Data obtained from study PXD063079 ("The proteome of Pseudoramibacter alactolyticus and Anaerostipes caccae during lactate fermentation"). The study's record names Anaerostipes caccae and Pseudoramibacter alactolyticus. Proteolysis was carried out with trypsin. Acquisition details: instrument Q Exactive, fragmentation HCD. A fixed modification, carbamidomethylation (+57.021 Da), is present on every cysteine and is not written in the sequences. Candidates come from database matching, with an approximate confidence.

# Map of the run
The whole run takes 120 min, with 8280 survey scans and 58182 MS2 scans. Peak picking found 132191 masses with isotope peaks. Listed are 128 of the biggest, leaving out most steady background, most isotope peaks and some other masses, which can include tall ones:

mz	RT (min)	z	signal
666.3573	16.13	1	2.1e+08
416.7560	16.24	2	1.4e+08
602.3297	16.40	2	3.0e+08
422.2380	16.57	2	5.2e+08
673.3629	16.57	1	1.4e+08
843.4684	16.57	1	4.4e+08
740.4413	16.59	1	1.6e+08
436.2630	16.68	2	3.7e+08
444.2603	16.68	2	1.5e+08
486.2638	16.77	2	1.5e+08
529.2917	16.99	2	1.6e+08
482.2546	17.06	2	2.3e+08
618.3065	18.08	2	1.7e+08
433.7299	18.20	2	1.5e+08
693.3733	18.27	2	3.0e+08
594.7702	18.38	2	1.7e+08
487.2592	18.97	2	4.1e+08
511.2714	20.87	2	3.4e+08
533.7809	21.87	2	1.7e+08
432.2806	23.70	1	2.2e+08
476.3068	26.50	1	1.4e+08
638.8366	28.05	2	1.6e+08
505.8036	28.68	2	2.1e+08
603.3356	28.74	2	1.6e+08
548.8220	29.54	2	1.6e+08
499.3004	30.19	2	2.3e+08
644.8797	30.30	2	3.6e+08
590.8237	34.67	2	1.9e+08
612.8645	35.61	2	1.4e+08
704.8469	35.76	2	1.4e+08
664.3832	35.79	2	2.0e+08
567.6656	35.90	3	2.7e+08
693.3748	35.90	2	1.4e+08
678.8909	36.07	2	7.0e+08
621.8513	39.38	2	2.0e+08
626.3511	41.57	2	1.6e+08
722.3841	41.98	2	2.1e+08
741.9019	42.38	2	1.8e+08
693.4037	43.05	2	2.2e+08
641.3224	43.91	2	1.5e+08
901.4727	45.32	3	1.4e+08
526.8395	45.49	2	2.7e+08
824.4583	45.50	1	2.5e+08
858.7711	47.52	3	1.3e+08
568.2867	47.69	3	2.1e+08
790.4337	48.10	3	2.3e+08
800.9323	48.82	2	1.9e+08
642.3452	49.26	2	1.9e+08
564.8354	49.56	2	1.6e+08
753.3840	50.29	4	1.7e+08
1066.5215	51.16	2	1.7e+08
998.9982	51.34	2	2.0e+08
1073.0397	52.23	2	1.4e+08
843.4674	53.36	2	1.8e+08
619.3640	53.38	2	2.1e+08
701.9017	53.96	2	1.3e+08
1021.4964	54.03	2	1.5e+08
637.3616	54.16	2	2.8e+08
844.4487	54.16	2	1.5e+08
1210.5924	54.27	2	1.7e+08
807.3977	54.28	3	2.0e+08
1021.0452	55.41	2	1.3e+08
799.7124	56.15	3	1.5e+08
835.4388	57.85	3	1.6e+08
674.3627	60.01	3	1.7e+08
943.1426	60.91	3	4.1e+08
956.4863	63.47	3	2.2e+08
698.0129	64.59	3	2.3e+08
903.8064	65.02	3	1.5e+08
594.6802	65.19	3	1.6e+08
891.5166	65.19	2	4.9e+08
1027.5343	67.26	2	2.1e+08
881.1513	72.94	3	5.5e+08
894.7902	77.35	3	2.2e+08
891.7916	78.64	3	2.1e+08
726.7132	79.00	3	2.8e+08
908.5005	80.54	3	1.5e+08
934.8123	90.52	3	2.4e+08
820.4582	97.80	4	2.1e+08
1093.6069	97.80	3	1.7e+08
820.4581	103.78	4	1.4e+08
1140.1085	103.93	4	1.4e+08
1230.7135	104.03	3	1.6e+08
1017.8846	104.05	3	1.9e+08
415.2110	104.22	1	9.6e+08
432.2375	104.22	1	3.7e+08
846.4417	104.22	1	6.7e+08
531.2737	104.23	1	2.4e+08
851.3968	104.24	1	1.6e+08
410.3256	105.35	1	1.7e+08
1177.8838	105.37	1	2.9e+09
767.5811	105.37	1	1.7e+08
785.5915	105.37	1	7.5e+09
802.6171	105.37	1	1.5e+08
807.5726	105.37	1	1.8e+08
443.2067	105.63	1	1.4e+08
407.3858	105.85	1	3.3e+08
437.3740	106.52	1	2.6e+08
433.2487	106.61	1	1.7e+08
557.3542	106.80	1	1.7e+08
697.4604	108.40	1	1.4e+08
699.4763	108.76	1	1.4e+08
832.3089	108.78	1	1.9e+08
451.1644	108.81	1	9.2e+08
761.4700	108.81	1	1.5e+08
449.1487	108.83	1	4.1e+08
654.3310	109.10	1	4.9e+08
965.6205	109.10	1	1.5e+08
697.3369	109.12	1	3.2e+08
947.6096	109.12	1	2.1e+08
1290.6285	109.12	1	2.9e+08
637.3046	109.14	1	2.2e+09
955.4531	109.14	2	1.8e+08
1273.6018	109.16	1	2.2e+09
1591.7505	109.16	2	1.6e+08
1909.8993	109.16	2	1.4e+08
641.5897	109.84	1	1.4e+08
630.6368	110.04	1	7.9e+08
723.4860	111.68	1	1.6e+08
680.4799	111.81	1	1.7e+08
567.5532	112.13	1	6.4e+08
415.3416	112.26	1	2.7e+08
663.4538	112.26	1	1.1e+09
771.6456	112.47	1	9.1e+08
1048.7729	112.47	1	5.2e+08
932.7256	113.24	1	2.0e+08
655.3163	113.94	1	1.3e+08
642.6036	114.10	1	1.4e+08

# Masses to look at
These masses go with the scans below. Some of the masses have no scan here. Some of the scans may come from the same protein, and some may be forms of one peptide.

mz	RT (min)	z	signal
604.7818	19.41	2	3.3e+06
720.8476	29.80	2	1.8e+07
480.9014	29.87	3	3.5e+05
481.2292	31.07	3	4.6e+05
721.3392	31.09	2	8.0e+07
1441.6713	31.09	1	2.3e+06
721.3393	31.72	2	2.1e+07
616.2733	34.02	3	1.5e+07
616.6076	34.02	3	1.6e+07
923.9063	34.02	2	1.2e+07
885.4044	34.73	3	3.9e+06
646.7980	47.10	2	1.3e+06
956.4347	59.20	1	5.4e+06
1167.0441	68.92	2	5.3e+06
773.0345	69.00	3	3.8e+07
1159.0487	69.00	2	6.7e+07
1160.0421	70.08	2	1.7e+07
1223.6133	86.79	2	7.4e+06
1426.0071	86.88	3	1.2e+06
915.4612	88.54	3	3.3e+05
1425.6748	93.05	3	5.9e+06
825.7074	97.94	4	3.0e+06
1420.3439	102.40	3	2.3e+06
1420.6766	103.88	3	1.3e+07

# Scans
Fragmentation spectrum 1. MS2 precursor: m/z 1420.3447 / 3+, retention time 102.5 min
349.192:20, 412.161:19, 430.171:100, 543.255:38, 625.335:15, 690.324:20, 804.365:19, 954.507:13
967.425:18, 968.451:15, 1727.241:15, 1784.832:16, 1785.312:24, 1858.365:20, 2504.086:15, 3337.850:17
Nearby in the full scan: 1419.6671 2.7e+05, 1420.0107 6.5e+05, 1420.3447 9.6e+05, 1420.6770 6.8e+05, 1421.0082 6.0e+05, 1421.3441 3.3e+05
Proposed peptide: EYHLFNYYGSPDADRITIAMGSITDTIEETIDYLMAK isolated at M+2, 60%; else something else, 40%
Protein: Pyruvate:ferredoxin oxidoreductase (nifJ, E6MEU9), if the peptide is right
Ions assigned:
mz,ion
349.192,y3
412.161,b3-H2O
430.171,b3
543.255,b4
625.335,y5
690.324,b5
804.365,b6
967.425,b7

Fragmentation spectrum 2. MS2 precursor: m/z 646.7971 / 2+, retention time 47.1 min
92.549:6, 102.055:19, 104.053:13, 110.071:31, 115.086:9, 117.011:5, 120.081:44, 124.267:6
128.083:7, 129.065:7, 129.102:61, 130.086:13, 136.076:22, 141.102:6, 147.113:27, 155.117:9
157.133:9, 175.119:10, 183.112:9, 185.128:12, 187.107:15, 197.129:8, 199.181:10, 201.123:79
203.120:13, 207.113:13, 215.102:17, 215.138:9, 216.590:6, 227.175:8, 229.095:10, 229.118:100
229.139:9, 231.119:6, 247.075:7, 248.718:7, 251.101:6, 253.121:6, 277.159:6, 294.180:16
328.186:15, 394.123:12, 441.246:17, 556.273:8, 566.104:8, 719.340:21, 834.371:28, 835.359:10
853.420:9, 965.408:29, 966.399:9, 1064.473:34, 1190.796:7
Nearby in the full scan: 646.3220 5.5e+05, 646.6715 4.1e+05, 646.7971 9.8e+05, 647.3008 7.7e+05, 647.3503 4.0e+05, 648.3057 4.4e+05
Proposed peptide: VEVMDYDFFK, 99%
Protein: Pyruvate:ferredoxin oxidoreductase (nifJ, E6MEU9)
Ions assigned:
mz,ion
102.055,imm E
104.053,imm M
120.081,imm F
129.102,y1-H2O
130.086,y1-NH3
136.076,imm Y
147.113,y1
201.123,a2
229.118,b2
247.075,internal-MD
294.180,y2
328.186,b3
394.123,internal-DYD
441.246,y3
556.273,y4
719.340,y5
834.371,y6
965.408,y7
1064.473,y8

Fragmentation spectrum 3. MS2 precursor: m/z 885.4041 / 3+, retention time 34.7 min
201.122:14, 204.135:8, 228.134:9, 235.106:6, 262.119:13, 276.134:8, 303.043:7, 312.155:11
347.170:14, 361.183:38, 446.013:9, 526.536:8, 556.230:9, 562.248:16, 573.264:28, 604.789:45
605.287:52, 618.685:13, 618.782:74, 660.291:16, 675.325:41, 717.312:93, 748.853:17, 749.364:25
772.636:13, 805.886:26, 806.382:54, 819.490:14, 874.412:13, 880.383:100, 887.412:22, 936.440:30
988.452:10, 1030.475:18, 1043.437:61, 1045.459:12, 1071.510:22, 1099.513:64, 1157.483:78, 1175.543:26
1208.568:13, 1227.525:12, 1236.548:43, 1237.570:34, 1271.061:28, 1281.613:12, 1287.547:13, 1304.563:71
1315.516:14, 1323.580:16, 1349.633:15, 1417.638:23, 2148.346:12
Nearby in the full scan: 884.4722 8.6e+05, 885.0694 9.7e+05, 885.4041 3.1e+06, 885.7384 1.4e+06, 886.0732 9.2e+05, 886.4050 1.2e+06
Proposed peptide: ISEYTGREYHLFNYYGSPDADR isolated at M+1, 99%
Protein: Pyruvate:ferredoxin oxidoreductase (nifJ, E6MEU9)
Ions assigned:
mz,ion
201.122,b2
262.119,internal-FN
312.155,b3-H2O
361.183,y3
556.230,y5-NH3
573.264,y5
618.782,b10 2+
660.291,y6
675.325,b11 2+
717.312,y7
748.853,b12 2+
805.886,b13 2+
806.382,b13 2+ isotope
880.383,y8
887.412,b14 2+
936.440,b8
988.452,b16-H2O 2+
1030.475,y17 2+
1043.437,y9
1071.510,a9
1099.513,b9
1157.483,y10
1208.568,a10
1236.548,b10
1287.547,y11-NH3
1304.563,y11
1349.633,b11
1417.638,y12

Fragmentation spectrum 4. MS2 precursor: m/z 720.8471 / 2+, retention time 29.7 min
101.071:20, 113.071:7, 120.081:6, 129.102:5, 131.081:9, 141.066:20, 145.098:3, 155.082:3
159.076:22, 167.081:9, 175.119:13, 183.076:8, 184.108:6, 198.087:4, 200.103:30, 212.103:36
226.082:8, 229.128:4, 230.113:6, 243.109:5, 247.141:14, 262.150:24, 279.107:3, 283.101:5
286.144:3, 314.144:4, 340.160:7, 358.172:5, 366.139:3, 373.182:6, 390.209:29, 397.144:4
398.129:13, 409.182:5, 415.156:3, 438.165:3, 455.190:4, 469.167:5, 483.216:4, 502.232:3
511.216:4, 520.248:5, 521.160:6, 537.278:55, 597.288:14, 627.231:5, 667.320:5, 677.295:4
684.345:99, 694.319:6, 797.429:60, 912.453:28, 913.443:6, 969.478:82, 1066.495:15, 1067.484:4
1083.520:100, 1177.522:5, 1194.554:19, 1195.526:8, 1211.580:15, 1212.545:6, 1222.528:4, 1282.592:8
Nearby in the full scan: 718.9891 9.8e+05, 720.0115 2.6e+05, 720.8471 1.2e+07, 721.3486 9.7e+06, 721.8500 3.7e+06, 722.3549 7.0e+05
Proposed peptide: GTAQNGDIFFQSR, 99%
Protein: Pyruvate:ferredoxin oxidoreductase (nifJ, E6MEU9)
Ions assigned:
mz,ion
101.071,imm Q
120.081,imm F
131.081,a2
141.066,b2-H2O
159.076,b2
175.119,y1
200.103,internal-AQ
212.103,b3-H2O
230.113,b3
243.109,internal-QN
262.150,y2
314.144,internal-AQN
340.160,b4-H2O
358.172,b4
373.182,y3-NH3
390.209,y3
415.156,internal-QNGD
455.190,b5-NH3
520.248,y4-NH3
537.278,y4
597.288,y10-H2O 2+
627.231,b7-NH3
667.320,y5-NH3
684.345,y5
797.429,y6
912.453,y7
969.478,y8
1066.495,y9-NH3
1083.520,y9
1194.554,y10-NH3
1211.580,y10

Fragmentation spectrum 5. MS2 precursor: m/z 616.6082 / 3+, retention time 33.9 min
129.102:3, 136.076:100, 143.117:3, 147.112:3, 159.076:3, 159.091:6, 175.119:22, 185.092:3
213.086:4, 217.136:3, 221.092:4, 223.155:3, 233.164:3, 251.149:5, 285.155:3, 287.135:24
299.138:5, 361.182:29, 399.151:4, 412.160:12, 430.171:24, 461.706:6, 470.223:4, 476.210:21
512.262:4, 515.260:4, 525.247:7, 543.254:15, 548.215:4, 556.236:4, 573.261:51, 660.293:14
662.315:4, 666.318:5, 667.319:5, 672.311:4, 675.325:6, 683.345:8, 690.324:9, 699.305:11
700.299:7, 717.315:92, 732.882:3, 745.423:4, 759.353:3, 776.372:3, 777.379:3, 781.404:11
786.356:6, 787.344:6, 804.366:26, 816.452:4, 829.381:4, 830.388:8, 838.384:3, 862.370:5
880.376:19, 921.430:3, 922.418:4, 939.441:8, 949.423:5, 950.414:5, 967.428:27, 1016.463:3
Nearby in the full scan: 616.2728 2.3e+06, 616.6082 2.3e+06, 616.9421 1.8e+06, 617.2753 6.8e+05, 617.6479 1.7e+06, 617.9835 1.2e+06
Proposed peptide: EYHLFNYYGSPDADR isolated at M+1, 99%
Protein: Pyruvate:ferredoxin oxidoreductase (nifJ, E6MEU9)
Ions assigned:
mz,ion
136.076,imm Y
175.119,y1
185.092,internal-SP
213.086,internal-PD
221.092,internal-YG
223.155,internal-HL-CO
251.149,internal-HL
287.135,y5 2+
361.182,y3
399.151,internal-PDAD
412.160,b3-H2O
430.171,b3
476.210,y4
512.262,internal-HLFN
515.260,a4
525.247,b4-H2O
543.254,b4
556.236,y5-NH3
573.261,y5
660.293,y6
672.311,b5-H2O
690.324,b5
699.305,y7-H2O
717.315,y7
776.372,a6
777.379,a6 isotope
786.356,b6-H2O
787.344,b6-NH3
804.366,b6
862.370,y8-H2O
880.376,y8
939.441,a7
949.423,b7-H2O
967.428,b7

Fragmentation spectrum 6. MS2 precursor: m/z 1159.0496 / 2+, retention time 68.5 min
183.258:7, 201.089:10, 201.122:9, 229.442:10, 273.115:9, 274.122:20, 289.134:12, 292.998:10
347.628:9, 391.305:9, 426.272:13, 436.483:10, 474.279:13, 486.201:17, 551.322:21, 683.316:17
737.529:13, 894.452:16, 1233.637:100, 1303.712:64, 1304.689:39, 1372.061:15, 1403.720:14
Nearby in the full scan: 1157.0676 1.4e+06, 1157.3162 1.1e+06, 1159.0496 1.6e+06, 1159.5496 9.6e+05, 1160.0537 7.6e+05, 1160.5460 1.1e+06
Proposed peptide: EASNSFYDAVPEIVEDYLQK, 90%
Protein: Pyruvate:ferredoxin oxidoreductase (nifJ, E6MEU9)
Ions assigned:
mz,ion
201.089,b2
551.322,y4
894.452,y7
1233.637,y10
1403.720,y12

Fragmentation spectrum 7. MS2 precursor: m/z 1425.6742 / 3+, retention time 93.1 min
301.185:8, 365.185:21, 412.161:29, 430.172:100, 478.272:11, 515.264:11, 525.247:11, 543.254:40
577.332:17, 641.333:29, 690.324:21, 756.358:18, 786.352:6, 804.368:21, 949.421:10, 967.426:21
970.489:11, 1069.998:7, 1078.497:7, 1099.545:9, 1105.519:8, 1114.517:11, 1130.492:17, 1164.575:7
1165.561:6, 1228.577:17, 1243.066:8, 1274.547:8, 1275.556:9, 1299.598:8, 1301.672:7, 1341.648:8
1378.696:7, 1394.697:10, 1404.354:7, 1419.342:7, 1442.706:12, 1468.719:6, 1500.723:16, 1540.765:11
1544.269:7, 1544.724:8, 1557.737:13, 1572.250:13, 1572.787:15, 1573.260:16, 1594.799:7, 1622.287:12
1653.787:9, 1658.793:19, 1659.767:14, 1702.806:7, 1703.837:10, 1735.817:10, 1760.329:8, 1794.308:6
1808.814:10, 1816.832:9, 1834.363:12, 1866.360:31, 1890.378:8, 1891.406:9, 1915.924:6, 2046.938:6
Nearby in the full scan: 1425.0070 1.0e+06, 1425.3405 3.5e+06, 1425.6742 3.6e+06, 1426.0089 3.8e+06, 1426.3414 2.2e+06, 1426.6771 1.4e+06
Proposed peptide: EYHLFNYYGSPDADRITIAMGSITDTIEETIDYLM[Oxidation]AK isolated at M+2, 99%
Protein: Pyruvate:ferredoxin oxidoreductase (nifJ, E6MEU9)
Ions assigned:
mz,ion
301.185,y3-CH4SO
365.185,y3
412.161,b3-H2O
430.172,b3
478.272,y4
515.264,a4
525.247,b4-H2O
543.254,b4
577.332,y5-CH4SO
641.333,y5
690.324,b5
756.358,y6
786.352,b6-H2O
804.368,b6
949.421,b7-H2O
967.426,b7
970.489,y8
1069.998,b18-NH3 2+
1078.497,b18 2+
1099.545,y9
1105.519,b19-NH3 2+
1130.492,b8
1164.575,y10-CH4SO
1228.577,y10
1243.066,b22-NH3 2+
1274.547,b10
1275.556,b10 isotope
1299.598,b23-NH3 2+
1341.648,y11
1419.342,precursor-NH3 3+
1442.706,y12
1557.737,y13
1572.250,y29 2+
1653.787,y30 2+
1658.793,y14
1702.806,b30 2+
1816.832,b32 2+
1915.924,y17
2046.938,y18

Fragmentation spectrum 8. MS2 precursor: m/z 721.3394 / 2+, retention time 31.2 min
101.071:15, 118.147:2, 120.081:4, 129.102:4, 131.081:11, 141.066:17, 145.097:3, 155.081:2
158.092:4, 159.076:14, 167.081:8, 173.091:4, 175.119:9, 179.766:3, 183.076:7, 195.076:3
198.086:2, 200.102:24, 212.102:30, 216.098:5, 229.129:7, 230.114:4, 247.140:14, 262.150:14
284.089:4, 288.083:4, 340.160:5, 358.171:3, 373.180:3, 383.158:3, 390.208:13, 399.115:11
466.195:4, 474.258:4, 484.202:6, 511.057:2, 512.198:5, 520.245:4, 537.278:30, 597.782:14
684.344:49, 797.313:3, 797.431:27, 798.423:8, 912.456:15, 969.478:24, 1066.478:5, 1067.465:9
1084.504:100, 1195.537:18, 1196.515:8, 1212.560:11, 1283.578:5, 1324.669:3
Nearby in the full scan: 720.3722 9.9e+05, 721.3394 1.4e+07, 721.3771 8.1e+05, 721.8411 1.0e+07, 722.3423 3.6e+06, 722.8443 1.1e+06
Compared with scan 4, the neutral mass is about 0.98 Da heavier. The peaks in common include that scan's y1, y2, y3, y4, y5, y6, y7 and y8. Shifted by that mass: scan 4's y9 to 1084.504, y10 to 1212.560.
Proposed peptide: GTAQN[Deamidated]GDIFFQSR, 99%
Protein: Pyruvate:ferredoxin oxidoreductase (nifJ, E6MEU9)
Ions assigned:
mz,ion
101.071,imm Q
120.081,imm F
131.081,a2
141.066,b2-H2O
145.097,internal-TA-CO
155.081,internal-TA-H2O
158.092,y1-NH3
159.076,b2
173.091,internal-TA
175.119,y1
198.086,internal-QS-H2O
200.102,internal-AQ
212.102,b3-H2O
216.098,internal-QS
230.114,b3
262.150,y2
288.083,internal-N[Deamidated]GD
340.160,b4-H2O
358.171,b4
373.180,y3-NH3
390.208,y3
520.245,y4-NH3
537.278,y4
597.782,y10-H2O 2+
684.344,y5
797.431,y6
912.456,y7
969.478,y8
1084.504,y9
1195.537,y10-NH3
1212.560,y10

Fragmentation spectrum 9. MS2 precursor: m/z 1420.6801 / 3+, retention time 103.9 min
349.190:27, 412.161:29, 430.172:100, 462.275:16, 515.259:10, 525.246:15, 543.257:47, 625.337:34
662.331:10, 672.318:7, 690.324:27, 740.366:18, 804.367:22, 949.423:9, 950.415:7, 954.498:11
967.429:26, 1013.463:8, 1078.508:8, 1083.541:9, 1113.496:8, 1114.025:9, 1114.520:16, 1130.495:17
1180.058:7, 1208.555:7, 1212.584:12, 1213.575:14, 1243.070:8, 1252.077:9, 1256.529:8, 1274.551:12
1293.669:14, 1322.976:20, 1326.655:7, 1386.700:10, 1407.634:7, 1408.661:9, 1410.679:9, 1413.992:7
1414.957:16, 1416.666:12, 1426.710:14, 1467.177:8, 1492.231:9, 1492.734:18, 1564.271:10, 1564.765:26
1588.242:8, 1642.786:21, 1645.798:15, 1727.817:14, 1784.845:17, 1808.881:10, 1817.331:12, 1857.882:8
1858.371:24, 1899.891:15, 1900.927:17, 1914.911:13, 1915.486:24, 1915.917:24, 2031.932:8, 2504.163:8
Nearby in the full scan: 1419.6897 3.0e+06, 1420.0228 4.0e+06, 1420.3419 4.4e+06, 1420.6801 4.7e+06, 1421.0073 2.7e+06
Proposed peptide: EYHLFNYYGSPDADRITIAMGSITDTIEETIDYLMAK isolated at M+3, 99%
Protein: Pyruvate:ferredoxin oxidoreductase (nifJ, E6MEU9)
Ions assigned:
mz,ion
349.190,y3
412.161,b3-H2O
430.172,b3
462.275,y4
515.259,a4
525.246,b4-H2O
543.257,b4
625.337,y5
662.331,a5
672.318,b5-H2O
690.324,b5
740.366,y6
804.367,b6
949.423,b7-H2O
950.415,b7-NH3
954.498,y8
967.429,b7
1013.463,b17-NH3 2+
1078.508,b18 2+
1083.541,y9
1114.025,b19 2+
1114.520,b19 2+ isotope
1130.495,b8
1212.584,y10
1243.070,b22-NH3 2+
1256.529,b10-H2O
1274.551,b10
1407.634,b25-NH3 2+
1413.992,precursor-NH3 3+
1426.710,y12
1492.231,y27 2+
1492.734,y27 2+ isotope
1564.271,y29 2+
1564.765,y29 2+ isotope
1642.786,y14
1645.798,y30 2+
1857.882,y33 2+
1858.371,y33 2+ isotope

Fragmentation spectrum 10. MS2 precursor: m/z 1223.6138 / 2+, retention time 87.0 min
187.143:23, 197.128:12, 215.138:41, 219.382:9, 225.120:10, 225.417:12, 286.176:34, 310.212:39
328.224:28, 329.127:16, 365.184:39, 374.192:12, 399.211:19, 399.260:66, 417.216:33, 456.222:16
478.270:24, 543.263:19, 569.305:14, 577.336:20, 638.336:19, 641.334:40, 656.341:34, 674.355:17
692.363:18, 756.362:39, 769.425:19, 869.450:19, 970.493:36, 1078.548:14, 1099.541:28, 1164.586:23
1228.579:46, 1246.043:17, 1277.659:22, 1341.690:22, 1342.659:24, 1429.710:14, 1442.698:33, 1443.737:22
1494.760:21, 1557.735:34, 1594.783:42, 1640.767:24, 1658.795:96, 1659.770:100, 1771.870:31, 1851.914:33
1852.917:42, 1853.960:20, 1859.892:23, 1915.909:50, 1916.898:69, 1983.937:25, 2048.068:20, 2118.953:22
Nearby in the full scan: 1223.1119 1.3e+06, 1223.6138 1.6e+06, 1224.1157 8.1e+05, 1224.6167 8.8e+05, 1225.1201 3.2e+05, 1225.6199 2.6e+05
Proposed peptide: ITIAMGSITDTIEETIDYLM[Oxidation]AK isolated at M+1, 99%
Protein: Pyruvate:ferredoxin oxidoreductase (nifJ, E6MEU9)
Ions assigned:
mz,ion
187.143,a2
197.128,b2-H2O
215.138,b2
286.176,internal-TIA
310.212,b3-H2O
328.224,b3
365.184,y3
399.260,b4
417.216,internal-TIAM
478.270,y4
577.336,y5-CH4SO
641.334,y5
656.341,b7-H2O
674.355,b7
692.363,y6-CH4SO
756.362,y6
769.425,b8-H2O
869.450,y7
970.493,y8
1099.541,y9
1164.586,y10-CH4SO
1228.579,y10
1277.659,y11-CH4SO
1442.698,y12
1557.735,y13
1594.783,y14-CH4SO
1640.767,y14-H2O
1658.795,y14
1771.870,y15
1851.914,y17-CH4SO
1852.917,y17-CH4SO isotope
1915.909,y17
1916.898,y17 isotope

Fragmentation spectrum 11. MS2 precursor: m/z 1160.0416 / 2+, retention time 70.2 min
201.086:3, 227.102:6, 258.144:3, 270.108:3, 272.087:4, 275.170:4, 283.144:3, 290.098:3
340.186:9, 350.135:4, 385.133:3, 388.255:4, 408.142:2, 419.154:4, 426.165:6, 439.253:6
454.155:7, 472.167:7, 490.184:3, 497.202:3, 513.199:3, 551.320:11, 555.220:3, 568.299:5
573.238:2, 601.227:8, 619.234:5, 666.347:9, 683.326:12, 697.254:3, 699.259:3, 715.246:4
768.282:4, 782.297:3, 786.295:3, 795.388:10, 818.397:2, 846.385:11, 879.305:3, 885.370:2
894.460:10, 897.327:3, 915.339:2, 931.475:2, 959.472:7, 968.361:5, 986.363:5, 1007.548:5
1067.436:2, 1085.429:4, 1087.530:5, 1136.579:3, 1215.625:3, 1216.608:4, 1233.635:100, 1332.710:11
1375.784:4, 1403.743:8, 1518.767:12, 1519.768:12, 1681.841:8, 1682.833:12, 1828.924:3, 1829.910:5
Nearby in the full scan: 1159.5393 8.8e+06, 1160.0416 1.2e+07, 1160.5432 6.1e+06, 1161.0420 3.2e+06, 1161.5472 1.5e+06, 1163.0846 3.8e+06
Proposed peptide: EASN[Deamidated]SFYDAVPEIVEDYLQK isolated at M+1, 90%
Protein: Pyruvate:ferredoxin oxidoreductase (nifJ, E6MEU9)
Ions assigned:
mz,ion
201.086,b2
227.102,internal-PE
258.144,y2-NH3
270.108,b3-H2O
272.087,internal-SN[Deamidated]S-H2O
275.170,y2
290.098,internal-SN[Deamidated]S
340.186,internal-PEI
350.135,internal-N[Deamidated]SF
385.133,b4-H2O
388.255,y3
408.142,internal-EDY
426.165,internal-FYD
439.253,internal-VPEI
472.167,b5-H2O
490.184,b5
497.202,internal-FYDA
513.199,internal-N[Deamidated]SFY
551.320,y4
568.299,internal-PEIVE
619.234,b6-H2O
666.347,y5
683.326,internal-PEIVED
782.297,b7-H2O
795.388,y6
894.460,y7
897.327,b8-H2O
915.339,b8
968.361,b9-H2O
986.363,b9
1007.548,y8
1067.436,b10-H2O
1085.429,b10
1136.579,y9
1215.625,y10-H2O
1216.608,y10-NH3
1233.635,y10
1332.710,y11
1403.743,y12
1518.767,y13
1519.768,y13 isotope
1681.841,y14
1682.833,y14 isotope
1828.924,y15

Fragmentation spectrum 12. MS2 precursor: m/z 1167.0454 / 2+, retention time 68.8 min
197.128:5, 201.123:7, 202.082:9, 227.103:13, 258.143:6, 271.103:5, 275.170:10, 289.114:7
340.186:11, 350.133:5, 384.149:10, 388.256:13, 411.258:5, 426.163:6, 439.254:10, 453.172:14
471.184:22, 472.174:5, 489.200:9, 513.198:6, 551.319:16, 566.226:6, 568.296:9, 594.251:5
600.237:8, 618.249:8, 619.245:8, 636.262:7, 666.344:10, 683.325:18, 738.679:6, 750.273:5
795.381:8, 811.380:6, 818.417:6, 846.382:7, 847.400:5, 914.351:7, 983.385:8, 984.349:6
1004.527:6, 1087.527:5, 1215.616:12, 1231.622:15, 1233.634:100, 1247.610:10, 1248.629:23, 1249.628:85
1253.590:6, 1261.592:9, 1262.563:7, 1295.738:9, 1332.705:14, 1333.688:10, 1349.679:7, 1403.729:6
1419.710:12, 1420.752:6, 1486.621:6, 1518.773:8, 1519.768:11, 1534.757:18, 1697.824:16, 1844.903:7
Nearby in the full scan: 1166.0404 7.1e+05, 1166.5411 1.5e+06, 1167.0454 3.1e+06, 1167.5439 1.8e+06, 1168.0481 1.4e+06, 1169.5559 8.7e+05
Proposed peptide: no confident match

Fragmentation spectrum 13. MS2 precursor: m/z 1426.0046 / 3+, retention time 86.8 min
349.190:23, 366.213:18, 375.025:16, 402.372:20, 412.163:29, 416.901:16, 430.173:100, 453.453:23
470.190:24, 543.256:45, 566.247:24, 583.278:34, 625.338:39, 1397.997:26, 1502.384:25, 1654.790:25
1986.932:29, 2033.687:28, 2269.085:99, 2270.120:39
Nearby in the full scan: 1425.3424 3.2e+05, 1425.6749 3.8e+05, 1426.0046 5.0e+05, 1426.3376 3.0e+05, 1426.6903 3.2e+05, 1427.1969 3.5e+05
Proposed peptide: EYHLFNYYGSPDADRITIAM[Oxidation]GSITDTIEETIDYLMAK isolated at M+3, 30%; else EYHLFN[Deamidated]YYGSPDADRITIAM[Oxidation]GSITDTIEETIDYLMAK isolated at M+2, 25%; else something else, 45%
A deamidated peptide is hard to tell from a heavier isotope of the unmodified one.
Protein: Pyruvate:ferredoxin oxidoreductase (nifJ, E6MEU9), if the peptide is right
Ions assigned (best match):
mz,ion
349.190,y3
412.163,b3-H2O
430.173,b3
543.256,b4
625.338,y5

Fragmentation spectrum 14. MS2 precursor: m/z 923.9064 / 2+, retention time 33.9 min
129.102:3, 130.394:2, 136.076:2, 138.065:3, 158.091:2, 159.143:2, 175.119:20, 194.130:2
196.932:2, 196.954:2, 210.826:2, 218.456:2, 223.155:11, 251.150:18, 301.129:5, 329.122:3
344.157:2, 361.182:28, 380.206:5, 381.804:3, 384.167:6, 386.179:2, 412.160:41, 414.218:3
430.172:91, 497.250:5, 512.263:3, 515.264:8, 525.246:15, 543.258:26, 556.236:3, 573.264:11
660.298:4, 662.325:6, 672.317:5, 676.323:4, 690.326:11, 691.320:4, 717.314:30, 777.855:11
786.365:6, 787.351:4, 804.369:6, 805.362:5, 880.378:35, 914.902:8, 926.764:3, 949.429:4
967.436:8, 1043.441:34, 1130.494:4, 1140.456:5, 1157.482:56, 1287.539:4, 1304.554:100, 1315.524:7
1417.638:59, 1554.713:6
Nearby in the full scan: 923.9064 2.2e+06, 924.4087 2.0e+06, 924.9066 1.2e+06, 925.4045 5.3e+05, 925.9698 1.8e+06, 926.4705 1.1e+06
Proposed peptide: EYHLFNYYGSPDADR, 99%
Protein: Pyruvate:ferredoxin oxidoreductase (nifJ, E6MEU9)
Ions assigned:
mz,ion
136.076,imm Y
158.091,y1-NH3
175.119,y1
223.155,internal-HL-CO
251.150,internal-HL
301.129,internal-YH
344.157,y3-NH3
361.182,y3
412.160,b3-H2O
430.172,b3
512.263,internal-HLFN
515.264,a4
525.246,b4-H2O
543.258,b4
556.236,y5-NH3
573.264,y5
660.298,y6
662.325,a5
672.317,b5-H2O
690.326,b5
717.314,y7
777.855,y13 2+
786.365,b6-H2O
787.351,b6-NH3
804.369,b6
880.378,y8
914.902,precursor-H2O 2+
949.429,b7-H2O
967.436,b7
1043.441,y9
1130.494,b8
1140.456,y10-NH3
1157.482,y10
1287.539,y11-NH3
1304.554,y11
1417.638,y12
1554.713,y13

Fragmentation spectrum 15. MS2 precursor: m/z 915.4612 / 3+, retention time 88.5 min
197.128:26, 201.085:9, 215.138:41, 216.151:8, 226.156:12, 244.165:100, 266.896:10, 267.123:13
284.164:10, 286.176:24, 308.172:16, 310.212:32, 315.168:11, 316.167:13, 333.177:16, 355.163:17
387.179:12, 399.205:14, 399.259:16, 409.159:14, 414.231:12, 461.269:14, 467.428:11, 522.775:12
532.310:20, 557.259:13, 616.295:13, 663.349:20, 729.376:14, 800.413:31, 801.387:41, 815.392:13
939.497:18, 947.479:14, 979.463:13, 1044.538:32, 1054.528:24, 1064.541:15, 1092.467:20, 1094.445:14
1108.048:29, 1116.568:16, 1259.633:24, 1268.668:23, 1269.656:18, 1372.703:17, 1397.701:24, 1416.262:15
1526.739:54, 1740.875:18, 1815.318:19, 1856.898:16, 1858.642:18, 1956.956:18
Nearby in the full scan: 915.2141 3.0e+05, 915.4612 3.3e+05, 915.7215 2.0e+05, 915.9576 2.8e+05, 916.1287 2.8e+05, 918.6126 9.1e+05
Proposed peptide: ITIAMGSITDTIEETIDYLMAKGEK isolated at M+1, 99%
Protein: Pyruvate:ferredoxin oxidoreductase (nifJ, E6MEU9)
Ions assigned:
mz,ion
197.128,b2-H2O
215.138,b2
286.176,internal-TIA
310.212,b3-H2O
315.168,y3-H2O
316.167,internal-IAM
333.177,y3
399.259,b4
461.269,y4
532.310,y5
663.349,y6
939.497,y8
1054.528,y9
1268.668,y11
1397.701,y12
1526.739,y13
1740.875,y15
1956.956,y17

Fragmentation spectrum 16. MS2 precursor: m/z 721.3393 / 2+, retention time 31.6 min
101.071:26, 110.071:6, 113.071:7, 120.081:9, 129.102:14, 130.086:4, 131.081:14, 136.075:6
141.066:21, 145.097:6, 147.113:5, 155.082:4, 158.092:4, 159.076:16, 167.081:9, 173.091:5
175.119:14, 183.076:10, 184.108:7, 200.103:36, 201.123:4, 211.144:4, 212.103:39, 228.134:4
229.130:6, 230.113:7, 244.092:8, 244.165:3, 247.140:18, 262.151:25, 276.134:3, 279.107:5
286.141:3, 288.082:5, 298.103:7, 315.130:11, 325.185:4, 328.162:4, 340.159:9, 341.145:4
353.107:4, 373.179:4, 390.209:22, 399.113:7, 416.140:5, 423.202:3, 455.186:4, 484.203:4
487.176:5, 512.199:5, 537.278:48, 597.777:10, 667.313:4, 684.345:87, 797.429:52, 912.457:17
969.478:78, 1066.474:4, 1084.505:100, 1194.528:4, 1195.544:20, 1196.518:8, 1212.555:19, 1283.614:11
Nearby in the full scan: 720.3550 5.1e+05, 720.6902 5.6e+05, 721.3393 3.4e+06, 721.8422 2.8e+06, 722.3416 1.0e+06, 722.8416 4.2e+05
Same precursor as scan 8 and at about the same time. Shared peaks include that scan's y3, y4, y5, y6, y7, y8, y9 and y10.
Proposed peptide: GTAQN[Deamidated]GDIFFQSR, 99%
Protein: Pyruvate:ferredoxin oxidoreductase (nifJ, E6MEU9)
Ions assigned:
mz,ion
101.071,imm Q
120.081,imm F
131.081,a2
141.066,b2-H2O
145.097,internal-TA-CO
155.082,internal-TA-H2O
158.092,y1-NH3
159.076,b2
173.091,internal-TA
175.119,y1
200.103,internal-AQ
212.103,b3-H2O
230.113,b3
244.092,internal-QN[Deamidated]
262.151,y2
276.134,internal-FQ
286.141,internal-GDI
288.082,internal-N[Deamidated]GD
315.130,internal-AQN[Deamidated]
340.159,b4-H2O
341.145,b4-NH3
373.179,y3-NH3
390.209,y3
416.140,internal-QN[Deamidated]GD
423.202,internal-FFQ
455.186,b5-H2O
537.278,y4
597.777,y10-H2O 2+
667.313,y5-NH3
684.345,y5
797.429,y6
912.457,y7
969.478,y8
1084.505,y9
1195.544,y10-NH3
1212.555,y10

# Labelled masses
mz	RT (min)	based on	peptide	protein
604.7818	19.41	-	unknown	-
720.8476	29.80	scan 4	GTAQNGDIFFQSR	nifJ
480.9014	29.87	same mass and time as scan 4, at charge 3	GTAQNGDIFFQSR	nifJ
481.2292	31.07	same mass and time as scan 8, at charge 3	GTAQN[Deamidated]GDIFFQSR	nifJ
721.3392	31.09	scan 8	GTAQN[Deamidated]GDIFFQSR	nifJ
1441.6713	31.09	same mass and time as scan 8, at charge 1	GTAQN[Deamidated]GDIFFQSR	nifJ
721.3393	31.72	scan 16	GTAQN[Deamidated]GDIFFQSR	nifJ
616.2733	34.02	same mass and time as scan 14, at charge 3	EYHLFNYYGSPDADR	nifJ
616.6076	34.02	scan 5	EYHLFNYYGSPDADR isolated at M+1	nifJ
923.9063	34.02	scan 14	EYHLFNYYGSPDADR	nifJ
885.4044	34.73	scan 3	ISEYTGREYHLFNYYGSPDADR isolated at M+1	nifJ
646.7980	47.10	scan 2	VEVMDYDFFK	nifJ
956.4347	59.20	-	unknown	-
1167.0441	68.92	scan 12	unknown	-
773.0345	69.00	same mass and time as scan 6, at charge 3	EASNSFYDAVPEIVEDYLQK	nifJ
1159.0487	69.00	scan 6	EASNSFYDAVPEIVEDYLQK	nifJ
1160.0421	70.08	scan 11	EASN[Deamidated]SFYDAVPEIVEDYLQK isolated at M+1	nifJ
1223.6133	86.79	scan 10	ITIAMGSITDTIEETIDYLM[Oxidation]AK isolated at M+1	nifJ
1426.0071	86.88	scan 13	EYHLFNYYGSPDADRITIAM[Oxidation]GSITDTIEETIDYLMAK isolated at M+3 (only a guess)	nifJ, if the peptide is right
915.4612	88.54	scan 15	ITIAMGSITDTIEETIDYLMAKGEK isolated at M+1	nifJ
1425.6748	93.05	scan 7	EYHLFNYYGSPDADRITIAMGSITDTIEETIDYLM[Oxidation]AK isolated at M+2	nifJ
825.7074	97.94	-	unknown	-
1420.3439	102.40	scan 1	EYHLFNYYGSPDADRITIAMGSITDTIEETIDYLMAK isolated at M+2 (uncertain)	nifJ, if the peptide is right
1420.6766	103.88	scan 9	EYHLFNYYGSPDADRITIAMGSITDTIEETIDYLMAK isolated at M+3	nifJ

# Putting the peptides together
- Scans 2, 3, 4, 5, 6, 7, 8, 9, 10, 11, 14, 15 and 16: 8 peptides of Pyruvate:ferredoxin oxidoreductase (nifJ, E6MEU9). These scans cover residues 188-197 and 222-301 of its 1175 residues. Scans 1 and 13 may belong here too.